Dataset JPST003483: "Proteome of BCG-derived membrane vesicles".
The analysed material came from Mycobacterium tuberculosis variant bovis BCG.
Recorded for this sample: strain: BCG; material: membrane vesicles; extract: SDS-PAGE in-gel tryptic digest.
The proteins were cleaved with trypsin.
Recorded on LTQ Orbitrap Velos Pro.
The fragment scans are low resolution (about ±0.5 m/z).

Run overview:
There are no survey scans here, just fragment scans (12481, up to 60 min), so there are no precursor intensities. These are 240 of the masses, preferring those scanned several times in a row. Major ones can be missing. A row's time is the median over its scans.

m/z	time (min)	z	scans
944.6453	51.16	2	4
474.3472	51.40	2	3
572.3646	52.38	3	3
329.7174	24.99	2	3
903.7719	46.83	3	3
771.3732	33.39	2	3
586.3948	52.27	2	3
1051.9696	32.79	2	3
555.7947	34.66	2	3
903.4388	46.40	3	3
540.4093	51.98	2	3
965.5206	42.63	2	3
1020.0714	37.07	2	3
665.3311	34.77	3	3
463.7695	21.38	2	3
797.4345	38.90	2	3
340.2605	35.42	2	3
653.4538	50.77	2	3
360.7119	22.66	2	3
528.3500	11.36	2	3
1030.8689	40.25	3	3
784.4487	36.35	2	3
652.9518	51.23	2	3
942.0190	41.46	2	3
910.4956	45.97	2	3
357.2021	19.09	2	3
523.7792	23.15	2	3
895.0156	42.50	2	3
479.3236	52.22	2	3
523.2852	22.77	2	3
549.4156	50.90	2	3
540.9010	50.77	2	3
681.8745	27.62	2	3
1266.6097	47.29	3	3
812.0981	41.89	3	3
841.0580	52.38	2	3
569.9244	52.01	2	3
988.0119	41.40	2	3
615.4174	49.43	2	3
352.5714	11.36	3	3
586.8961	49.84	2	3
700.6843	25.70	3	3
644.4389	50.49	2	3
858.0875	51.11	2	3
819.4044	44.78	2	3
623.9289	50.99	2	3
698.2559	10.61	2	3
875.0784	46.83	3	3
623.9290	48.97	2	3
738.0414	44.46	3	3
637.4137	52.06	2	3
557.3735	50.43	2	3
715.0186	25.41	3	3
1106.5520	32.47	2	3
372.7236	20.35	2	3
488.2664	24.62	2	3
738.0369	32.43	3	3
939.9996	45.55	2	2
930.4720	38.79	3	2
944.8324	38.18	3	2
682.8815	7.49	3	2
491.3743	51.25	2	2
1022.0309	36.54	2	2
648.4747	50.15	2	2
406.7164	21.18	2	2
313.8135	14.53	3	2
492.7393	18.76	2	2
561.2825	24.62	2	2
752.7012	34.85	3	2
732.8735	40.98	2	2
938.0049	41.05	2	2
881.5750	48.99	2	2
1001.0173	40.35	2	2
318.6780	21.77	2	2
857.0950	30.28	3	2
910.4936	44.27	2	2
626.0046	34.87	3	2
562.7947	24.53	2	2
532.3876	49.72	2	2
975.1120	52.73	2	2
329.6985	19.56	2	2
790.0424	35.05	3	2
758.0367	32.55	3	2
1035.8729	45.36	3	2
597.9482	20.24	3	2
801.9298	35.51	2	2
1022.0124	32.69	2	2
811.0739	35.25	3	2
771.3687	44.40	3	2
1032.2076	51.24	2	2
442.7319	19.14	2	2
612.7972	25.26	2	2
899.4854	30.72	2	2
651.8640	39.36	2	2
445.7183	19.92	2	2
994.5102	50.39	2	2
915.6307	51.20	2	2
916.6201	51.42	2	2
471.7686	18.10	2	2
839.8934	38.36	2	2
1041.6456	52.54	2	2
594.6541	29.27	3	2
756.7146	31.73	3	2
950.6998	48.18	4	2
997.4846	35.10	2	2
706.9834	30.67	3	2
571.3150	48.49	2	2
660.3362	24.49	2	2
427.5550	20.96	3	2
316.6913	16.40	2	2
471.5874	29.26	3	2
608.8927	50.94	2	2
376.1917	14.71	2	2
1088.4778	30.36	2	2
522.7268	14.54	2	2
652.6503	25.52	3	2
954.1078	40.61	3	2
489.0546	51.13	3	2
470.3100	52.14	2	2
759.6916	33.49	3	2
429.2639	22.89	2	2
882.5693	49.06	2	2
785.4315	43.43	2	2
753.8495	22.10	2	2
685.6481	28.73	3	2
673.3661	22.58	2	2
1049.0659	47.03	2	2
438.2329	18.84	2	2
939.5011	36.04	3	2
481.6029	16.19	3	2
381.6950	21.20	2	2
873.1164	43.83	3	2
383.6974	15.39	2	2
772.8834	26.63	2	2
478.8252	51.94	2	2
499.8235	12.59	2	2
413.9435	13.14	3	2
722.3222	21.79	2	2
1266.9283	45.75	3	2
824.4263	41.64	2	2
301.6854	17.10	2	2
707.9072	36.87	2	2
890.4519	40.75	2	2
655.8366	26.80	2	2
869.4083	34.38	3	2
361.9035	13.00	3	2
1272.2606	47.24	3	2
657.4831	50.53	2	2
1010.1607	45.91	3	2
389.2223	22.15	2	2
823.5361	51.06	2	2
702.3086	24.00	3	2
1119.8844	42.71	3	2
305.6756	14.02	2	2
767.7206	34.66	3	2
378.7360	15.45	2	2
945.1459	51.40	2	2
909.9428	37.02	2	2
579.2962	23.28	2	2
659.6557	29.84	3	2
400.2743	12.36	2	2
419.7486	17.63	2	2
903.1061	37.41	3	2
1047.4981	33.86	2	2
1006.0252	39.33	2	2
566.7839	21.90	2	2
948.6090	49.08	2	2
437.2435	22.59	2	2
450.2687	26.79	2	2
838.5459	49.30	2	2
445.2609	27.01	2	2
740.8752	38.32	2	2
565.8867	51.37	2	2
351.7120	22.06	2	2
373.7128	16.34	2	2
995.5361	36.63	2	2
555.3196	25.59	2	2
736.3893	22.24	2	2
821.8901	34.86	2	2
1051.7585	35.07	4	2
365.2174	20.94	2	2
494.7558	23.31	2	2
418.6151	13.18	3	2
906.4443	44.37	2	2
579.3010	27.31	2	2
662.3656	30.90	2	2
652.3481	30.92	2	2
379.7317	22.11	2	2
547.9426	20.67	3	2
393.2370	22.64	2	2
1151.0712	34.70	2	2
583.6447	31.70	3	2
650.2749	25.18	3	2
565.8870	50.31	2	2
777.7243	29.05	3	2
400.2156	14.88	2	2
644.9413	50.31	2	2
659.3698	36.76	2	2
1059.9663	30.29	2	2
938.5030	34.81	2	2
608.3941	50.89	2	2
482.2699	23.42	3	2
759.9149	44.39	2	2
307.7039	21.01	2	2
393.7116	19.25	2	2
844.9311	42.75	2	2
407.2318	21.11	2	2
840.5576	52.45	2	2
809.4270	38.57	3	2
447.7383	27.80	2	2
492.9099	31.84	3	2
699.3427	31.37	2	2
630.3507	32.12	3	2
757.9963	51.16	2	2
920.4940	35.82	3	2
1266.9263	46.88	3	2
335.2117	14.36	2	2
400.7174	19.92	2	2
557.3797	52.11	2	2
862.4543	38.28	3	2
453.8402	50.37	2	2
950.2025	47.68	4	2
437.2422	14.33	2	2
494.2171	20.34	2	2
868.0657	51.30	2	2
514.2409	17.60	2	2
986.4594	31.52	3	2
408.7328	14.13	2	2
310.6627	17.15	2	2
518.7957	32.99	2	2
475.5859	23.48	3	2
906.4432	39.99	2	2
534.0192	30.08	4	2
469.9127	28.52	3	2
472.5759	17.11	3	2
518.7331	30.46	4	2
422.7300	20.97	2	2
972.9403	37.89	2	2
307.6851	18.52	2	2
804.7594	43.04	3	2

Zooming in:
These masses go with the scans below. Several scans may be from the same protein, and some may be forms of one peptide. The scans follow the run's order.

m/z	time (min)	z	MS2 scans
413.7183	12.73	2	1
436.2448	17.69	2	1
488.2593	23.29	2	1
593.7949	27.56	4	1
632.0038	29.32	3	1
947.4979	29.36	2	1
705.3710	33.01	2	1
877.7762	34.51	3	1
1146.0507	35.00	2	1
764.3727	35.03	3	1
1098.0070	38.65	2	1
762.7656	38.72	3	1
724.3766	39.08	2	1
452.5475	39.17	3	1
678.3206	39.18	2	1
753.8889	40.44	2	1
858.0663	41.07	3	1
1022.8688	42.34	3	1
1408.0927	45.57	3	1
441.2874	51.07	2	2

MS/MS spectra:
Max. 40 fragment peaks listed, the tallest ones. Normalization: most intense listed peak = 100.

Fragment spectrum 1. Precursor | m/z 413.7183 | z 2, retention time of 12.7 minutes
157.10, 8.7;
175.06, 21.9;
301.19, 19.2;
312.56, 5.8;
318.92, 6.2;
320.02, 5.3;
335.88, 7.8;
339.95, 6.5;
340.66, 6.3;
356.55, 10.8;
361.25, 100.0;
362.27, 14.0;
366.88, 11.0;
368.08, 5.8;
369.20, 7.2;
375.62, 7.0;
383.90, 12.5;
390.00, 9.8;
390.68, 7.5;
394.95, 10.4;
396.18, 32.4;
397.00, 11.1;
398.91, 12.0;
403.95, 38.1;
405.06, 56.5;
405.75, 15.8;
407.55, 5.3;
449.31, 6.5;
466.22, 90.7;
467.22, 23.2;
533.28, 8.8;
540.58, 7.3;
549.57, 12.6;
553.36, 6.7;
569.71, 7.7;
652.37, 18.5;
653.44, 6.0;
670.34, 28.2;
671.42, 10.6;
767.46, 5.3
What each peak is:
* 157.10 = y1-H2O
* 175.06 = y1
* 335.88 = y6²⁺
* 361.25 = y3
* 362.27 = y3 M+1
* 405.06 = prec-H2O²⁺
* 449.31 = b4-NH3
* 466.22 = b4
* 467.22 = b4 M+1
* 533.28 = y5
* 553.36 = b5
* 652.37 = b6
* 653.44 = b6 M+1
* 670.34 = y6
* 671.42 = y6 M+1
Ranked matches:
* RHGDSVR [high]
Protein: Keratin, type II cytoskeletal 1 (KRT1, P04264, Homo sapiens) (or a close relative), a common contaminant

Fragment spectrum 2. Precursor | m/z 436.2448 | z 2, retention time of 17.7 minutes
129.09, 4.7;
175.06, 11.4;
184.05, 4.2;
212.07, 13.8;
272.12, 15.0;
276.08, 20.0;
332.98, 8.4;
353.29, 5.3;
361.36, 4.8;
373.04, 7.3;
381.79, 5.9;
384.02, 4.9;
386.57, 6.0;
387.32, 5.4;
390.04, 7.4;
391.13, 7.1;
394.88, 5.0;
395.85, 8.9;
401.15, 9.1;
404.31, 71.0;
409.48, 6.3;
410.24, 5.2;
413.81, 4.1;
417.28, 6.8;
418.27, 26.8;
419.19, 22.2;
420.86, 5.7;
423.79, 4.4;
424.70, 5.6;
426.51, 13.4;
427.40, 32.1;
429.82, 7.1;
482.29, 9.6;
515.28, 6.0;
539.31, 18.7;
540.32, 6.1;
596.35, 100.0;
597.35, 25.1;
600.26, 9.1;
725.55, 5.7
What each peak is:
* 175.06 = y1
* 272.12 = y2
* 276.08 = b2
* 332.98 = b3
* 373.04 = b4-NH3
* 390.04 = b4
* 427.40 = prec-H2O²⁺
* 482.29 = y4
* 539.31 = y5
* 540.32 = y5 M+1
* 596.35 = y6
* 597.35 = y6 M+1
* 600.26 = b6
Ranked matches:
* M(ox)KGGPLPR [fairly high]
Protein: ESX-5 secretion system protein EccC5 (eccC5, P9WNA5)

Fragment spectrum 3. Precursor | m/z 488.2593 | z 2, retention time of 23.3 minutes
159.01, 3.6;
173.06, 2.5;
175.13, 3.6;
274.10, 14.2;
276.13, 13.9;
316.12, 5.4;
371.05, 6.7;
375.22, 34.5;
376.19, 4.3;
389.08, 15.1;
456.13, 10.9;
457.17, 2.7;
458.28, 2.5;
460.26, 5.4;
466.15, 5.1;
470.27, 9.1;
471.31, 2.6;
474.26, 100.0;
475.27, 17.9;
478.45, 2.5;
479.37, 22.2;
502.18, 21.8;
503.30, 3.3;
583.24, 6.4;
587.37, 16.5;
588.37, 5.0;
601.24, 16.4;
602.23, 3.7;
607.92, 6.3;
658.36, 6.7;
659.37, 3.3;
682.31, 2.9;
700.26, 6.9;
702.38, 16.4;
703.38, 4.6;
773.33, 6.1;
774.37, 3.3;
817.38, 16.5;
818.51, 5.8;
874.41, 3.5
What each peak is:
* 159.01 = b2
* 175.13 = y1
* 274.10 = b3
* 276.13 = y2
* 371.05 = b4-H2O
* 375.22 = y3
* 376.19 = y3 M+1
* 389.08 = b4
* 474.26 = y4
* 475.27 = y4 M+1
* 479.37 = prec-H2O²⁺
* 502.18 = b5
* 503.30 = b5 M+1
* 583.24 = b6-H2O
* 587.37 = y5
* 588.37 = y5 M+1
* 601.24 = b6
* 602.23 = b6 M+1
* 682.31 = b7-H2O
* 700.26 = b7
* 702.38 = y6
* 703.38 = y6 M+1
* 773.33 = a8
* 817.38 = y7
* 818.51 = y7 M+1
* 874.41 = y8
Ranked matches:
* TGDDIVVTR [high]
Protein: Lipoprotein LpqB (lpqB, P9WK37)

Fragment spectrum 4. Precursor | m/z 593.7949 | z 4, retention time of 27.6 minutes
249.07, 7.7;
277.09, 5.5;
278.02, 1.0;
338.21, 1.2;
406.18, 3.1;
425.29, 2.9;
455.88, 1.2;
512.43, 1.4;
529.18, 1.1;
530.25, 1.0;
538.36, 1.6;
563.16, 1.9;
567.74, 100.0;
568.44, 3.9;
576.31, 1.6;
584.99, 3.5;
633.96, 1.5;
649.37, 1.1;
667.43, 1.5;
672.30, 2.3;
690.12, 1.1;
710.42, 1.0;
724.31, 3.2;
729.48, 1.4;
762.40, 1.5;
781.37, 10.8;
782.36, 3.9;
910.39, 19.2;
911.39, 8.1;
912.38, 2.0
What each peak is: no ion series assigned
Ranked matches: unidentified

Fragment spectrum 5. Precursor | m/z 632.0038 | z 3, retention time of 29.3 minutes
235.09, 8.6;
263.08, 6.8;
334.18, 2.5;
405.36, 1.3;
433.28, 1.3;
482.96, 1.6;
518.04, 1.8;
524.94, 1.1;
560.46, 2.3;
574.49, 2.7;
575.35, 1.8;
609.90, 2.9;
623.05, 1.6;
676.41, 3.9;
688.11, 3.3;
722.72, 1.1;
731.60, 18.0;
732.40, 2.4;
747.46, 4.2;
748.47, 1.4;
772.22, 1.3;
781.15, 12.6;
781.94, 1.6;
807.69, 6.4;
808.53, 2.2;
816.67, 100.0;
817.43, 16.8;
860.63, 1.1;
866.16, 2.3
What each peak is:
* 235.09 = a2
* 263.08 = b2
* 334.18 = b3
* 433.28 = b4
* 574.49 = b10²⁺
* 609.90 = b11²⁺
* 676.41 = y6
* 688.11 = y12²⁺
* 731.60 = y13²⁺
* 747.46 = y7
* 748.47 = y7 M+1
* 781.15 = y14²⁺
* 807.69 = y15-H2O²⁺
* 816.67 = y15²⁺
Ranked matches:
* YVAVSDRDQLATELVSK [high]
Protein: Lipoprotein LpqB (lpqB, P9WK37)

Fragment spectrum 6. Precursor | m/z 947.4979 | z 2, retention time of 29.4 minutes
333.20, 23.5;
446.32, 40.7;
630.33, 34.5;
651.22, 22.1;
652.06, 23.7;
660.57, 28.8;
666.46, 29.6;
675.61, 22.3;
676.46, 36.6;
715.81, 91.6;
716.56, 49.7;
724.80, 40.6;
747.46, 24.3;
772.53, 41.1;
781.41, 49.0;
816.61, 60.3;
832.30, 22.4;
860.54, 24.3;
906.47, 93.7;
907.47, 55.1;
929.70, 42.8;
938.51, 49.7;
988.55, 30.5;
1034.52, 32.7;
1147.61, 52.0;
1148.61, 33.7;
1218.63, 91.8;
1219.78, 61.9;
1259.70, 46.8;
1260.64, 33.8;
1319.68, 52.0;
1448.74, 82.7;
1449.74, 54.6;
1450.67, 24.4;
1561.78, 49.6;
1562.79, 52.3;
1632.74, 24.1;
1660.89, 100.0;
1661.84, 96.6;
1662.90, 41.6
Same neutral mass as scan 5, at another charge and at about the same time. Shared peaks include that scan's y6, y7 and y15²⁺.
What each peak is:
* 333.20 = y3
* 446.32 = y4
* 630.33 = y11²⁺
* 660.57 = b12²⁺
* 676.46 = y6
* 747.46 = y7
* 781.41 = y14²⁺ or b14²⁺
* 816.61 = y15²⁺
* 860.54 = y8
* 906.47 = b8
* 907.47 = b8 M+1
* 938.51 = prec-H2O²⁺
* 988.55 = y9
* 1034.52 = b9
* 1147.61 = b10
* 1148.61 = b10 M+1
* 1218.63 = b11
* 1219.78 = b11 M+1
* 1259.70 = y11
* 1260.64 = y11 M+1
* 1319.68 = b12
* 1448.74 = b13
* 1449.74 = b13 M+1
* 1561.78 = b14
* 1562.79 = b14 M+1
* 1660.89 = b15
* 1661.84 = b15 M+1
Ranked matches:
* YVAVSDRDQLATELVSK [high]
Protein: Lipoprotein LpqB (lpqB, P9WK37)

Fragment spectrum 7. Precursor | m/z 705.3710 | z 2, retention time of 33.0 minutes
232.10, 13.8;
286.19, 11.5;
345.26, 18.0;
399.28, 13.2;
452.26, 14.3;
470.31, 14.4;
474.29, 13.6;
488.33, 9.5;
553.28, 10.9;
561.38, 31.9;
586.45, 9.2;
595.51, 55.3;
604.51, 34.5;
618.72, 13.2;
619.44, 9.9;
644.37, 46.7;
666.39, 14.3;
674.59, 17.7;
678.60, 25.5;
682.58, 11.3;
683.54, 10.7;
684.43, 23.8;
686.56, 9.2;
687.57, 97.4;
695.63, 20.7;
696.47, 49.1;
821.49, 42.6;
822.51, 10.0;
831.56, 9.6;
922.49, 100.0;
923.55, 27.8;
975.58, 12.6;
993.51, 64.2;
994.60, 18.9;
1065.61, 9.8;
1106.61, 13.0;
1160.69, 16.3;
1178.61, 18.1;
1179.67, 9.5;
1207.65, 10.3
What each peak is:
* 232.10 = y2
* 286.19 = b3-H2O
* 345.26 = y3
* 399.28 = b4-H2O
* 470.31 = b5-H2O
* 474.29 = y4
* 488.33 = b5
* 561.38 = y5
* 595.51 = y11-H2O²⁺
* 604.51 = y11²⁺
* 684.43 = b7-H2O
* 696.47 = prec-H2O²⁺
* 821.49 = y7
* 822.51 = y7 M+1
* 922.49 = y8
* 923.55 = y8 M+1
* 975.58 = y9-H2O
* 993.51 = y9
* 994.60 = y9 M+1
* 1065.61 = b10
* 1106.61 = y10
* 1160.69 = b11-H2O
* 1178.61 = b11
* 1179.67 = b11 M+1
* 1207.65 = y11
Ranked matches:
* TTTLATIM(ox)SEIGR [high]
Protein: ESX-5 secretion system protein EccC5 (eccC5, P9WNA5)

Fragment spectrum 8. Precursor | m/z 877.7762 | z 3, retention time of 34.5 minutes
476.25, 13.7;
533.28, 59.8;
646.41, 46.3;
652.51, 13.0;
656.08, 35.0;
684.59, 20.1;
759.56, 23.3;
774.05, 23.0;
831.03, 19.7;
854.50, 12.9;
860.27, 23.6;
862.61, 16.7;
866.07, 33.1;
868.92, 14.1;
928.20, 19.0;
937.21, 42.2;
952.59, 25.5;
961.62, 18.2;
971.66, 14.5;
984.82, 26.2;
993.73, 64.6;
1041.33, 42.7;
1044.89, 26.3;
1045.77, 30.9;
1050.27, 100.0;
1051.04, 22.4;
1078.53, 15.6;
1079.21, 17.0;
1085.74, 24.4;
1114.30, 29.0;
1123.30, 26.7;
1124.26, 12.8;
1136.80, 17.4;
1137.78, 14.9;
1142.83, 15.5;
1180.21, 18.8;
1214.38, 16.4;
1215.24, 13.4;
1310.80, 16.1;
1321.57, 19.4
What each peak is:
* 476.25 = y6
* 533.28 = y7
* 646.41 = y8
* 656.08 = y15²⁺
* 684.59 = y16²⁺
* 759.56 = y9
* 774.05 = b15²⁺
* 831.03 = b16²⁺
* 854.50 = y10-H2O
* 862.61 = b7
* 928.20 = b18-H2O²⁺
* 937.21 = b18²⁺
* 961.62 = b8
* 971.66 = y11
* 984.82 = b19-H2O²⁺
* 993.73 = b19²⁺
* 1041.33 = b20-H2O²⁺
* 1050.27 = b20²⁺
* 1078.53 = b21²⁺
* 1085.74 = y12
* 1114.30 = b22²⁺
* 1142.83 = b23²⁺
* 1310.80 = y15
* 1321.57 = b12
Ranked matches:
* HDQPPWTVDTSGPGANVLILGAGGSGK [high]
Protein: ESX-5 secretion system protein EccC5 (eccC5, P9WNA5)

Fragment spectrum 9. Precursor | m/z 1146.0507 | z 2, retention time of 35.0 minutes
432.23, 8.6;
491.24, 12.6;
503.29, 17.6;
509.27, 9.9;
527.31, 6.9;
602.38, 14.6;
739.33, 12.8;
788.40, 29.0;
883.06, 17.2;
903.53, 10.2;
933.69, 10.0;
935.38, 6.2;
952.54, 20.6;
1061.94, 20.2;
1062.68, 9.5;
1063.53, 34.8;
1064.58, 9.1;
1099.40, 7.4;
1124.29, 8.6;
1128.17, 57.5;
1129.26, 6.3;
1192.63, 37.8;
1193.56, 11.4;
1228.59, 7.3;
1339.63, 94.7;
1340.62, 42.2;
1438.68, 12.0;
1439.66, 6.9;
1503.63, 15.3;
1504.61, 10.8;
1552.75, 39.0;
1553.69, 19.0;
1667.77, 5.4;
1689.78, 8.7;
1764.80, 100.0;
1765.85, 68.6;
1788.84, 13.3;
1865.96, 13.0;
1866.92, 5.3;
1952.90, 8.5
What each peak is:
* 432.23 = y4
* 503.29 = y5
* 509.27 = b6-H2O
* 527.31 = b6
* 602.38 = y6
* 739.33 = b8
* 788.40 = y8
* 883.06 = y16²⁺
* 903.53 = y9
* 933.69 = y17²⁺
* 935.38 = b10-NH3
* 952.54 = b10
* 1061.94 = y20²⁺
* 1063.53 = y10
* 1064.58 = y10 M+1
* 1099.40 = b11
* 1192.63 = y11
* 1193.56 = y11 M+1
* 1228.59 = b12
* 1339.63 = y12
* 1340.62 = y12 M+1
* 1438.68 = y13
* 1439.66 = y13 M+1
* 1503.63 = b14
* 1504.61 = b14 M+1
* 1552.75 = y14
* 1553.69 = y14 M+1
* 1667.77 = y15
* 1689.78 = b16
* 1764.80 = y16
* 1765.85 = y16 M+1
* 1788.84 = b17
* 1865.96 = y17
* 1866.92 = y17 M+1
* 1952.90 = y18
Ranked matches:
* PALGSTPDNVFEC(cam)DSVVAAVSR [high]
Protein: ESX-5 secretion system protein EccC5 (eccC5, P9WNA5)

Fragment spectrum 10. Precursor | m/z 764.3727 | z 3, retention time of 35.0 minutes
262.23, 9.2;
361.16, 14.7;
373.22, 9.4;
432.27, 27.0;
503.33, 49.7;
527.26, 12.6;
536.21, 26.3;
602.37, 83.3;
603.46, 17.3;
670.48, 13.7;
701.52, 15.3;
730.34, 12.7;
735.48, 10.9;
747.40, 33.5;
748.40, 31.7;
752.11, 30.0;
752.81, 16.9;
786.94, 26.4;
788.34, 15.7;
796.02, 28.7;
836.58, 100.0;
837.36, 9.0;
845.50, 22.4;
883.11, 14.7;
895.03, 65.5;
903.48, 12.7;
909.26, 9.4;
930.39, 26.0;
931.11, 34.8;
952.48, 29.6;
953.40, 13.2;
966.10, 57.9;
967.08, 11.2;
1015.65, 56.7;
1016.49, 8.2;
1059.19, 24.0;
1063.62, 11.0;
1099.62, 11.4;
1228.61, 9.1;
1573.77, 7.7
Same neutral mass as scan 9, at another charge and at about the same time. The peaks in common include scan 9's b12, y4, y5, y6, y8, y9, y10 and y16²⁺.
What each peak is:
* 262.23 = y2
* 361.16 = y3
* 432.27 = y4
* 503.33 = y5
* 527.26 = b6
* 602.37 = y6
* 603.46 = y6 M+1
* 670.48 = y12²⁺
* 701.52 = y7
* 752.81 = b14²⁺
* 786.94 = b15-H2O²⁺
* 788.34 = y8
* 796.02 = b15²⁺
* 836.58 = b16-H2O²⁺
* 845.50 = b16²⁺
* 883.11 = y16²⁺
* 895.03 = b17²⁺
* 903.48 = y9
* 930.39 = b18²⁺
* 952.48 = b10
* 953.40 = b10 M+1
* 966.10 = b19²⁺
* 1015.65 = b20²⁺
* 1059.19 = b21²⁺
* 1063.62 = y10
* 1099.62 = b11
* 1228.61 = b12
* 1573.77 = b15-NH3
Ranked matches:
* PALGSTPDNVFEC(cam)DSVVAAVSR [high]
Protein: ESX-5 secretion system protein EccC5 (eccC5, P9WNA5)

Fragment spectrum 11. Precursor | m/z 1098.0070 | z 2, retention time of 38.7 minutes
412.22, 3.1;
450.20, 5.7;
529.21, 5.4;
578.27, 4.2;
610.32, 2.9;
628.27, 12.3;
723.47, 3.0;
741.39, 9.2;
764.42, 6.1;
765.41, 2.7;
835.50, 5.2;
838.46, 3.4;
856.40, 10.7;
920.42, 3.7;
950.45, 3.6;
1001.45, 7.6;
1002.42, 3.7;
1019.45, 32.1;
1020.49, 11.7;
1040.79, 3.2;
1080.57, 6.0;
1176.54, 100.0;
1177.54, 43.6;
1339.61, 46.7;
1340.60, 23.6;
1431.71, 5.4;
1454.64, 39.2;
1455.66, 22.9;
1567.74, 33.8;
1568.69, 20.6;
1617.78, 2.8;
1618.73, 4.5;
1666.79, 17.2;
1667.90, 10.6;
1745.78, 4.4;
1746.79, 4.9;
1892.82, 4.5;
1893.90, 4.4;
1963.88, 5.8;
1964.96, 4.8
What each peak is:
* 412.22 = b5-H2O
* 450.20 = y4
* 529.21 = b6
* 578.27 = y5
* 610.32 = b7-H2O
* 628.27 = b7
* 723.47 = b8-H2O
* 741.39 = b8
* 764.42 = y6
* 765.41 = y6 M+1
* 835.50 = y7
* 838.46 = b9-H2O
* 856.40 = b9
* 950.45 = y8
* 1001.45 = b10-H2O
* 1002.42 = b10-H2O M+1
* 1019.45 = b10
* 1020.49 = b10 M+1
* 1040.79 = y19²⁺
* 1176.54 = y10
* 1177.54 = y10 M+1
* 1339.61 = y11
* 1340.60 = y11 M+1
* 1431.71 = b14
* 1454.64 = y12
* 1455.66 = y12 M+1
* 1567.74 = y13
* 1568.69 = y13 M+1
* 1617.78 = b15
* 1666.79 = y14
* 1667.90 = y14 M+1
* 1745.78 = b16
* 1746.79 = b16 M+1
* 1892.82 = b17
* 1893.90 = b17 M+1
* 1963.88 = b18
* 1964.96 = b18 M+1
Ranked matches:
* DAGADVVLDYPEDAWQFAGR [high]
Protein: Quinone oxidoreductase (qorA, A0AB33SSM3)

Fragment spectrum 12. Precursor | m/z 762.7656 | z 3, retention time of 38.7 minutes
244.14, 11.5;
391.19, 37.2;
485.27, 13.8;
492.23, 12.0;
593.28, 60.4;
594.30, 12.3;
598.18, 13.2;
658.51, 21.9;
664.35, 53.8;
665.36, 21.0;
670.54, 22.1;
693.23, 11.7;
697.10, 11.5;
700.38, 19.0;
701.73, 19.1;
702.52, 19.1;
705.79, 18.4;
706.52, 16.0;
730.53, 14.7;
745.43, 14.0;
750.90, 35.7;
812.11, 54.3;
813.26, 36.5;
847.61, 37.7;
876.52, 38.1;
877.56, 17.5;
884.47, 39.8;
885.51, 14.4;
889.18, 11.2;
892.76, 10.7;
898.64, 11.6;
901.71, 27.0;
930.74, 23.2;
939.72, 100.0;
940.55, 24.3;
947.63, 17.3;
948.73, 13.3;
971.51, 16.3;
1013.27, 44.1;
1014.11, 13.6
What each peak is:
* 244.14 = y2
* 391.19 = y3
* 485.27 = b5
* 492.23 = y4
* 593.28 = y5
* 594.30 = y5 M+1
* 658.51 = y13²⁺
* 664.35 = y6
* 665.36 = y6 M+1
* 670.54 = b15²⁺
* 697.10 = b16-H2O²⁺
* 700.38 = b8
* 705.79 = b16²⁺
* 745.43 = y7-H2O
* 812.11 = b18²⁺
* 847.61 = b19²⁺
* 876.52 = y8
* 877.56 = y8 M+1
* 884.47 = b10
* 885.51 = b10 M+1
* 889.18 = b20-H2O²⁺
* 901.71 = y19²⁺
* 939.72 = b21-H2O²⁺
* 947.63 = y9
* 971.51 = b11
* 1013.27 = b22-H2O²⁺
Ranked matches:
* LSQGVGSAIASPTGLALVATTFPK [high]
Protein: Uncharacterized MFS-type transporter EfpA (efpA, P9WJY5)

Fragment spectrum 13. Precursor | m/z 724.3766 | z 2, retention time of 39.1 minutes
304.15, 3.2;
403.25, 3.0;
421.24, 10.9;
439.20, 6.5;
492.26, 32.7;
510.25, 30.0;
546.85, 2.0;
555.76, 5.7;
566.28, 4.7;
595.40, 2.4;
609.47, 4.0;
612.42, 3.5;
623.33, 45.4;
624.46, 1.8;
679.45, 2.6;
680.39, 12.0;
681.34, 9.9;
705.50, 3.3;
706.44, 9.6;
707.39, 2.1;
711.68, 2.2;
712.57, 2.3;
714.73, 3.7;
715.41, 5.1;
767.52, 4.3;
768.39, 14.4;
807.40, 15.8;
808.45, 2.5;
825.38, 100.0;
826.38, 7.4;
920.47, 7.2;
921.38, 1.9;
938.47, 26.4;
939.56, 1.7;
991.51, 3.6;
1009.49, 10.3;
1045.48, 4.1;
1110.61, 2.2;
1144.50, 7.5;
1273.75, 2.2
What each peak is:
* 304.15 = y2
* 403.25 = y3
* 421.24 = b4-H2O
* 439.20 = b4
* 492.26 = b5-H2O
* 510.25 = b5
* 555.76 = y10²⁺
* 566.28 = y4
* 595.40 = a6
* 612.42 = y11²⁺
* 623.33 = b6
* 624.46 = b6 M+1
* 680.39 = b7
* 681.34 = y5
* 715.41 = prec-H2O²⁺
* 767.52 = b8
* 768.39 = y6
* 807.40 = y7-H2O
* 808.45 = y7-H2O M+1
* 825.38 = y7
* 826.38 = y7 M+1
* 920.47 = y8-H2O
* 938.47 = y8
* 939.56 = y8 M+1
* 991.51 = y9-H2O
* 1009.49 = y9
* 1045.48 = b10
* 1110.61 = y10
* 1144.50 = b11
* 1273.75 = b12
Ranked matches:
* (pyro)-QLLTALGSDYVER [high]
Protein: ESX-5 secretion system protein EccC5 (eccC5, P9WNA5)

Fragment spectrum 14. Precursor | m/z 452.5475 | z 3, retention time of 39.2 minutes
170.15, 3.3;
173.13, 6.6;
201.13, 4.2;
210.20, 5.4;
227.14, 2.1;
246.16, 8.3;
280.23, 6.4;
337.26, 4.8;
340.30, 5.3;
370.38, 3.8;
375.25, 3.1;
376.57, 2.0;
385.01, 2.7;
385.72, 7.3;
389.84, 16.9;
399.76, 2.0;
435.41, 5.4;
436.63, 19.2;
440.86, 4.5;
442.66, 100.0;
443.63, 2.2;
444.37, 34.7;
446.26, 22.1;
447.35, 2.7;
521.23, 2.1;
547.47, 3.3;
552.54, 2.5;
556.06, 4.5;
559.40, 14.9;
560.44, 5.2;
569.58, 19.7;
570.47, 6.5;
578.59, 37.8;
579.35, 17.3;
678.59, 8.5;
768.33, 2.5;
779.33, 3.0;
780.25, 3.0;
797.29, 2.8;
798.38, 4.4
What each peak is:
* 173.13 = a2
* 201.13 = b2
* 246.16 = y2
* 375.25 = y3
* 446.26 = y4
* 447.35 = y4 M+1
* 559.40 = y5
* 560.44 = y5 M+1
* 569.58 = y10-H2O²⁺ or y10-NH3²⁺
* 578.59 = y10²⁺
* 797.29 = b7
Ranked matches:
* SLDLDSIIAEVK plus an iron(III) ion in place of three protons (+52.911 Da), site not determined [fairly high]
Protein: Keratin, type II cytoskeletal 1 (KRT1, P04264, Homo sapiens) (or a close relative), a common contaminant

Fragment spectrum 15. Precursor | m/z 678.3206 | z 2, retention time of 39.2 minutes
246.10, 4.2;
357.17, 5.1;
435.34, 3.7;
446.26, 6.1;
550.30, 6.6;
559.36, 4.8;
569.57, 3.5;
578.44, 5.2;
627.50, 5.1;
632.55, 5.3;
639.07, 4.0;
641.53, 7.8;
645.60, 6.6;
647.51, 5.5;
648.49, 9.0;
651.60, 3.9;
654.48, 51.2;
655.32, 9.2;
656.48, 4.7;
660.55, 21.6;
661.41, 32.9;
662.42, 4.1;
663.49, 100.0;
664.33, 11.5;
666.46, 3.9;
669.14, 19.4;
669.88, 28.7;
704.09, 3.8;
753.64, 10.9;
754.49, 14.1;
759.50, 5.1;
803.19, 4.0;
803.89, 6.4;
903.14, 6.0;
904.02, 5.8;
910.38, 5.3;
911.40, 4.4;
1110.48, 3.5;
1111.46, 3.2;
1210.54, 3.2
What each peak is:
* 246.10 = y2
* 357.17 = y3-H2O
* 446.26 = y4
* 559.36 = y5
* 578.44 = y10²⁺
* 669.14 = prec-H2O²⁺
* 759.50 = y7
* 1110.48 = b10
Ranked matches:
* SLDLDSIIAEVK + an iron(III) ion in place of three protons (+52.911 Da) (site open) [low]
Protein: Keratin, type II cytoskeletal 1 (KRT1, P04264, Homo sapiens) (or a close relative), a common contaminant, if the peptide is right

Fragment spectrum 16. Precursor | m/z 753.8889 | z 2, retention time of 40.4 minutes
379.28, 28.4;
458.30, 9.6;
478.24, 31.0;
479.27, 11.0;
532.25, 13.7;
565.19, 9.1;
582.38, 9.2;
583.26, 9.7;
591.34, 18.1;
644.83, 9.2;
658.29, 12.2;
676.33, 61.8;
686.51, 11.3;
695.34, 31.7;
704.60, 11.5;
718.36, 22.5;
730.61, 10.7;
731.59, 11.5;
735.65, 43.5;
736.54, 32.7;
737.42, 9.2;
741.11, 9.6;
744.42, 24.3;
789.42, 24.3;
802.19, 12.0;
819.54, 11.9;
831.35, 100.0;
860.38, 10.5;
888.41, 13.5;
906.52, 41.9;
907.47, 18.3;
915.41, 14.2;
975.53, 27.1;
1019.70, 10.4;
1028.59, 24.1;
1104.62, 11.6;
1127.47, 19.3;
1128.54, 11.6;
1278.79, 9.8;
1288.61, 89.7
What each peak is:
* 532.25 = y5 or b5
* 658.29 = y7-H2O
* 676.33 = y7
* 718.36 = b7
* 789.42 = y8
* 831.35 = b8
* 860.38 = y9
* 888.41 = b9
* 975.53 = y10 or b10
* 1104.62 = b11 or y11-H2O
* 1288.61 = b13
Ranked matches:
* AAELFDAIGSEAITV [high]
Protein: Quinone oxidoreductase (qorA, A0AB33SSM3)

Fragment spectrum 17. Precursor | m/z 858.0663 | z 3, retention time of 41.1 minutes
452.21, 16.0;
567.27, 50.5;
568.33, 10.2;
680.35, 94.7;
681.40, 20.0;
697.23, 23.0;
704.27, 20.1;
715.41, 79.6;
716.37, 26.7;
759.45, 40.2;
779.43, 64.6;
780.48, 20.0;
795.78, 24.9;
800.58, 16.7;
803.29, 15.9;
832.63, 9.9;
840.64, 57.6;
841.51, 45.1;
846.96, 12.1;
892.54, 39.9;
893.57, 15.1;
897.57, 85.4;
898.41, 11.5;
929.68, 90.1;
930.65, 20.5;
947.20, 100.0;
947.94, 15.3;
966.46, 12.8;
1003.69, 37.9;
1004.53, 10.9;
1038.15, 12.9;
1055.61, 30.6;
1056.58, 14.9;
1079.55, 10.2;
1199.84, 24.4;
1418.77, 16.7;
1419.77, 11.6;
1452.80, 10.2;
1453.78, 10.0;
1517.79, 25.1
What each peak is:
* 452.21 = y3
* 567.27 = y4
* 568.33 = y4 M+1
* 680.35 = y5
* 681.40 = y5 M+1
* 715.41 = b8
* 716.37 = b8 M+1
* 759.45 = b16²⁺
* 779.43 = y6
* 780.48 = y6 M+1
* 840.64 = b17²⁺
* 892.54 = y7
* 893.57 = y7 M+1
* 897.57 = b18²⁺
* 929.68 = y16²⁺
* 947.20 = b19²⁺
* 1003.69 = b20²⁺
* 1055.61 = y8
* 1056.58 = y8 M+1
* 1199.84 = b23²⁺
* 1418.77 = b15
* 1419.77 = b15 M+1
* 1517.79 = b16
Ranked matches:
* FGGEAGPVPDDGFGDVYLVIDNYR [fairly high]
Protein: ESX-5 secretion system protein EccC5 (eccC5, P9WNA5)

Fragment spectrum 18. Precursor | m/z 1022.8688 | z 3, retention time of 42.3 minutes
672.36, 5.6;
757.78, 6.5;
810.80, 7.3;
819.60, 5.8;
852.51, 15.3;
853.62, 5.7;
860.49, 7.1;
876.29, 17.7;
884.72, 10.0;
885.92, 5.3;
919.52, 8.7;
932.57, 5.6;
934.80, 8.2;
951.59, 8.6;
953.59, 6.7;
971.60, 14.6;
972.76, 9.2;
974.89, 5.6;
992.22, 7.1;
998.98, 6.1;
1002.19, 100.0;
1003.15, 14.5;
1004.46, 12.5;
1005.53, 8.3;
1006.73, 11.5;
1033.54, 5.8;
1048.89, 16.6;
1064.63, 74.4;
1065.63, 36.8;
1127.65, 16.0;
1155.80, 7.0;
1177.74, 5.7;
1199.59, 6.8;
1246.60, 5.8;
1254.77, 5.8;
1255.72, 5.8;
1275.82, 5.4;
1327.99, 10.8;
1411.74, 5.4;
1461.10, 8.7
What each peak is:
* 852.51 = y8
* 853.62 = y8 M+1
* 953.59 = b10-H2O
* 971.60 = b10
* 972.76 = b10 M+1
* 1002.19 = b20²⁺
* 1048.89 = y20²⁺
* 1064.63 = y10
* 1065.63 = y10 M+1
* 1127.65 = b12
* 1155.80 = y22²⁺
* 1177.74 = y11
* 1327.99 = y26²⁺
* 1461.10 = b29²⁺
Ranked matches:
* ADILGSLSDVGVFETAEGQLPDPGPIELVK [fairly high]
Protein: Lipoprotein LpqB (lpqB, P9WK37)

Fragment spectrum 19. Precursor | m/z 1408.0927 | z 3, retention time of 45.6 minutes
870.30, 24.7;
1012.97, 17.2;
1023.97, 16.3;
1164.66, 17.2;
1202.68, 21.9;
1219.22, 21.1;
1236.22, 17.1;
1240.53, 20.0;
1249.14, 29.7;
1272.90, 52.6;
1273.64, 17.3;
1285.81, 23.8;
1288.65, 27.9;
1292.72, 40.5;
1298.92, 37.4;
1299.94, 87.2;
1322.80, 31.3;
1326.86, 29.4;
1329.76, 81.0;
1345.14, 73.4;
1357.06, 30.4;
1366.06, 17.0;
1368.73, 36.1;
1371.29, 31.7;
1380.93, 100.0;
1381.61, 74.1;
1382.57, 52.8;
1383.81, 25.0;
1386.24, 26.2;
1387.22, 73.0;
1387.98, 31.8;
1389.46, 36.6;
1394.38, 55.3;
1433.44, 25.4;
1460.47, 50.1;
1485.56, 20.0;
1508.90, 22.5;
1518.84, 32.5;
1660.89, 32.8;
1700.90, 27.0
What each peak is: no ion series assigned
Ranked matches: no peptide assigned

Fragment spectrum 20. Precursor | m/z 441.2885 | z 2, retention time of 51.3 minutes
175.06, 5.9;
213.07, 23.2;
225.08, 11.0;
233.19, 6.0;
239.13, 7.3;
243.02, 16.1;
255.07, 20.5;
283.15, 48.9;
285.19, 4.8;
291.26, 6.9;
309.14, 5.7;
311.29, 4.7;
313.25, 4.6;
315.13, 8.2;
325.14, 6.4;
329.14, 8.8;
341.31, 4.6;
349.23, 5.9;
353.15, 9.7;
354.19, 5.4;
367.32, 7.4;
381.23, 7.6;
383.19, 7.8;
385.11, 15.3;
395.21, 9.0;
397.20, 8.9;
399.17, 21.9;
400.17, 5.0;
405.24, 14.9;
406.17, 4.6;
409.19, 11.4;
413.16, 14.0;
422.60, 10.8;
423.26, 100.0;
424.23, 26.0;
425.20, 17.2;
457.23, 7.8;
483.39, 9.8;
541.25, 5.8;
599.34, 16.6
What each peak is: no ion series assigned
Ranked matches: no peptide assigned

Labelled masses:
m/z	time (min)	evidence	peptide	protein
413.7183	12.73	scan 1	RHGDSVR	KRT1 of Homo sapiens (or a close relative), a contaminant
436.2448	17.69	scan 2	M(ox)KGGPLPR	eccC5
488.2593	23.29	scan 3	TGDDIVVTR	lpqB
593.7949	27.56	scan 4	unassigned	-
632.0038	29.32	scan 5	YVAVSDRDQLATELVSK	lpqB
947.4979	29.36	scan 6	YVAVSDRDQLATELVSK	lpqB
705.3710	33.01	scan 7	TTTLATIM(ox)SEIGR	eccC5
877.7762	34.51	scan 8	HDQPPWTVDTSGPGANVLILGAGGSGK	eccC5
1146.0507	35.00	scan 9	PALGSTPDNVFEC(cam)DSVVAAVSR	eccC5
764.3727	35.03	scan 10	PALGSTPDNVFEC(cam)DSVVAAVSR	eccC5
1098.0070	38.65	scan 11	DAGADVVLDYPEDAWQFAGR	qorA
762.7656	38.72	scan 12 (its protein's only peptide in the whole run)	LSQGVGSAIASPTGLALVATTFPK	efpA (rests on one peptide)
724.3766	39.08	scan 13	(pyro)-QLLTALGSDYVER	eccC5
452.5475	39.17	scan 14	SLDLDSIIAEVK plus an iron(III) ion in place of three protons (+52.911 Da), site not determined	KRT1 of Homo sapiens (or a close relative), a contaminant
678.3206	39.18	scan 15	SLDLDSIIAEVK with an iron(III) ion in place of three protons (+52.911 Da) (unlocalised) (only a guess)	KRT1 of Homo sapiens (or a close relative), a contaminant, if the peptide is right
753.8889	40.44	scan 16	AAELFDAIGSEAITV	qorA
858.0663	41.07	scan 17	FGGEAGPVPDDGFGDVYLVIDNYR	eccC5
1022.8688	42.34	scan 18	ADILGSLSDVGVFETAEGQLPDPGPIELVK	lpqB
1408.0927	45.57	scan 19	unassigned	-
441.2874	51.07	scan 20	unassigned	-

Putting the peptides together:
- Scans 1 and 14: 2 peptides of Keratin, type II cytoskeletal 1 (KRT1, P04264, Homo sapiens), a common contaminant. These scans cover residues 344-355 and 386-392 of its 644 residues. Scan 15 may belong here too.
- Scans 2, 7, 8, 9, 10, 13 and 17: 6 peptides of ESX-5 secretion system protein EccC5 (eccC5, P9WNA5). These scans cover residues 856-882, 969-992, 1093-1114, 1185-1197, 1226-1238 and 1361-1368 of its 1391 residues.
- Scans 3, 5, 6 and 18: 3 peptides of Lipoprotein LpqB (lpqB, P9WK37). These scans cover residues 114-143, 189-205 and 503-511 of its 587 residues.
- Scans 11 and 16: 2 peptides of Quinone oxidoreductase (qorA, A0AB33SSM3). These scans cover residues 184-203 and 283-297 of its 328 residues.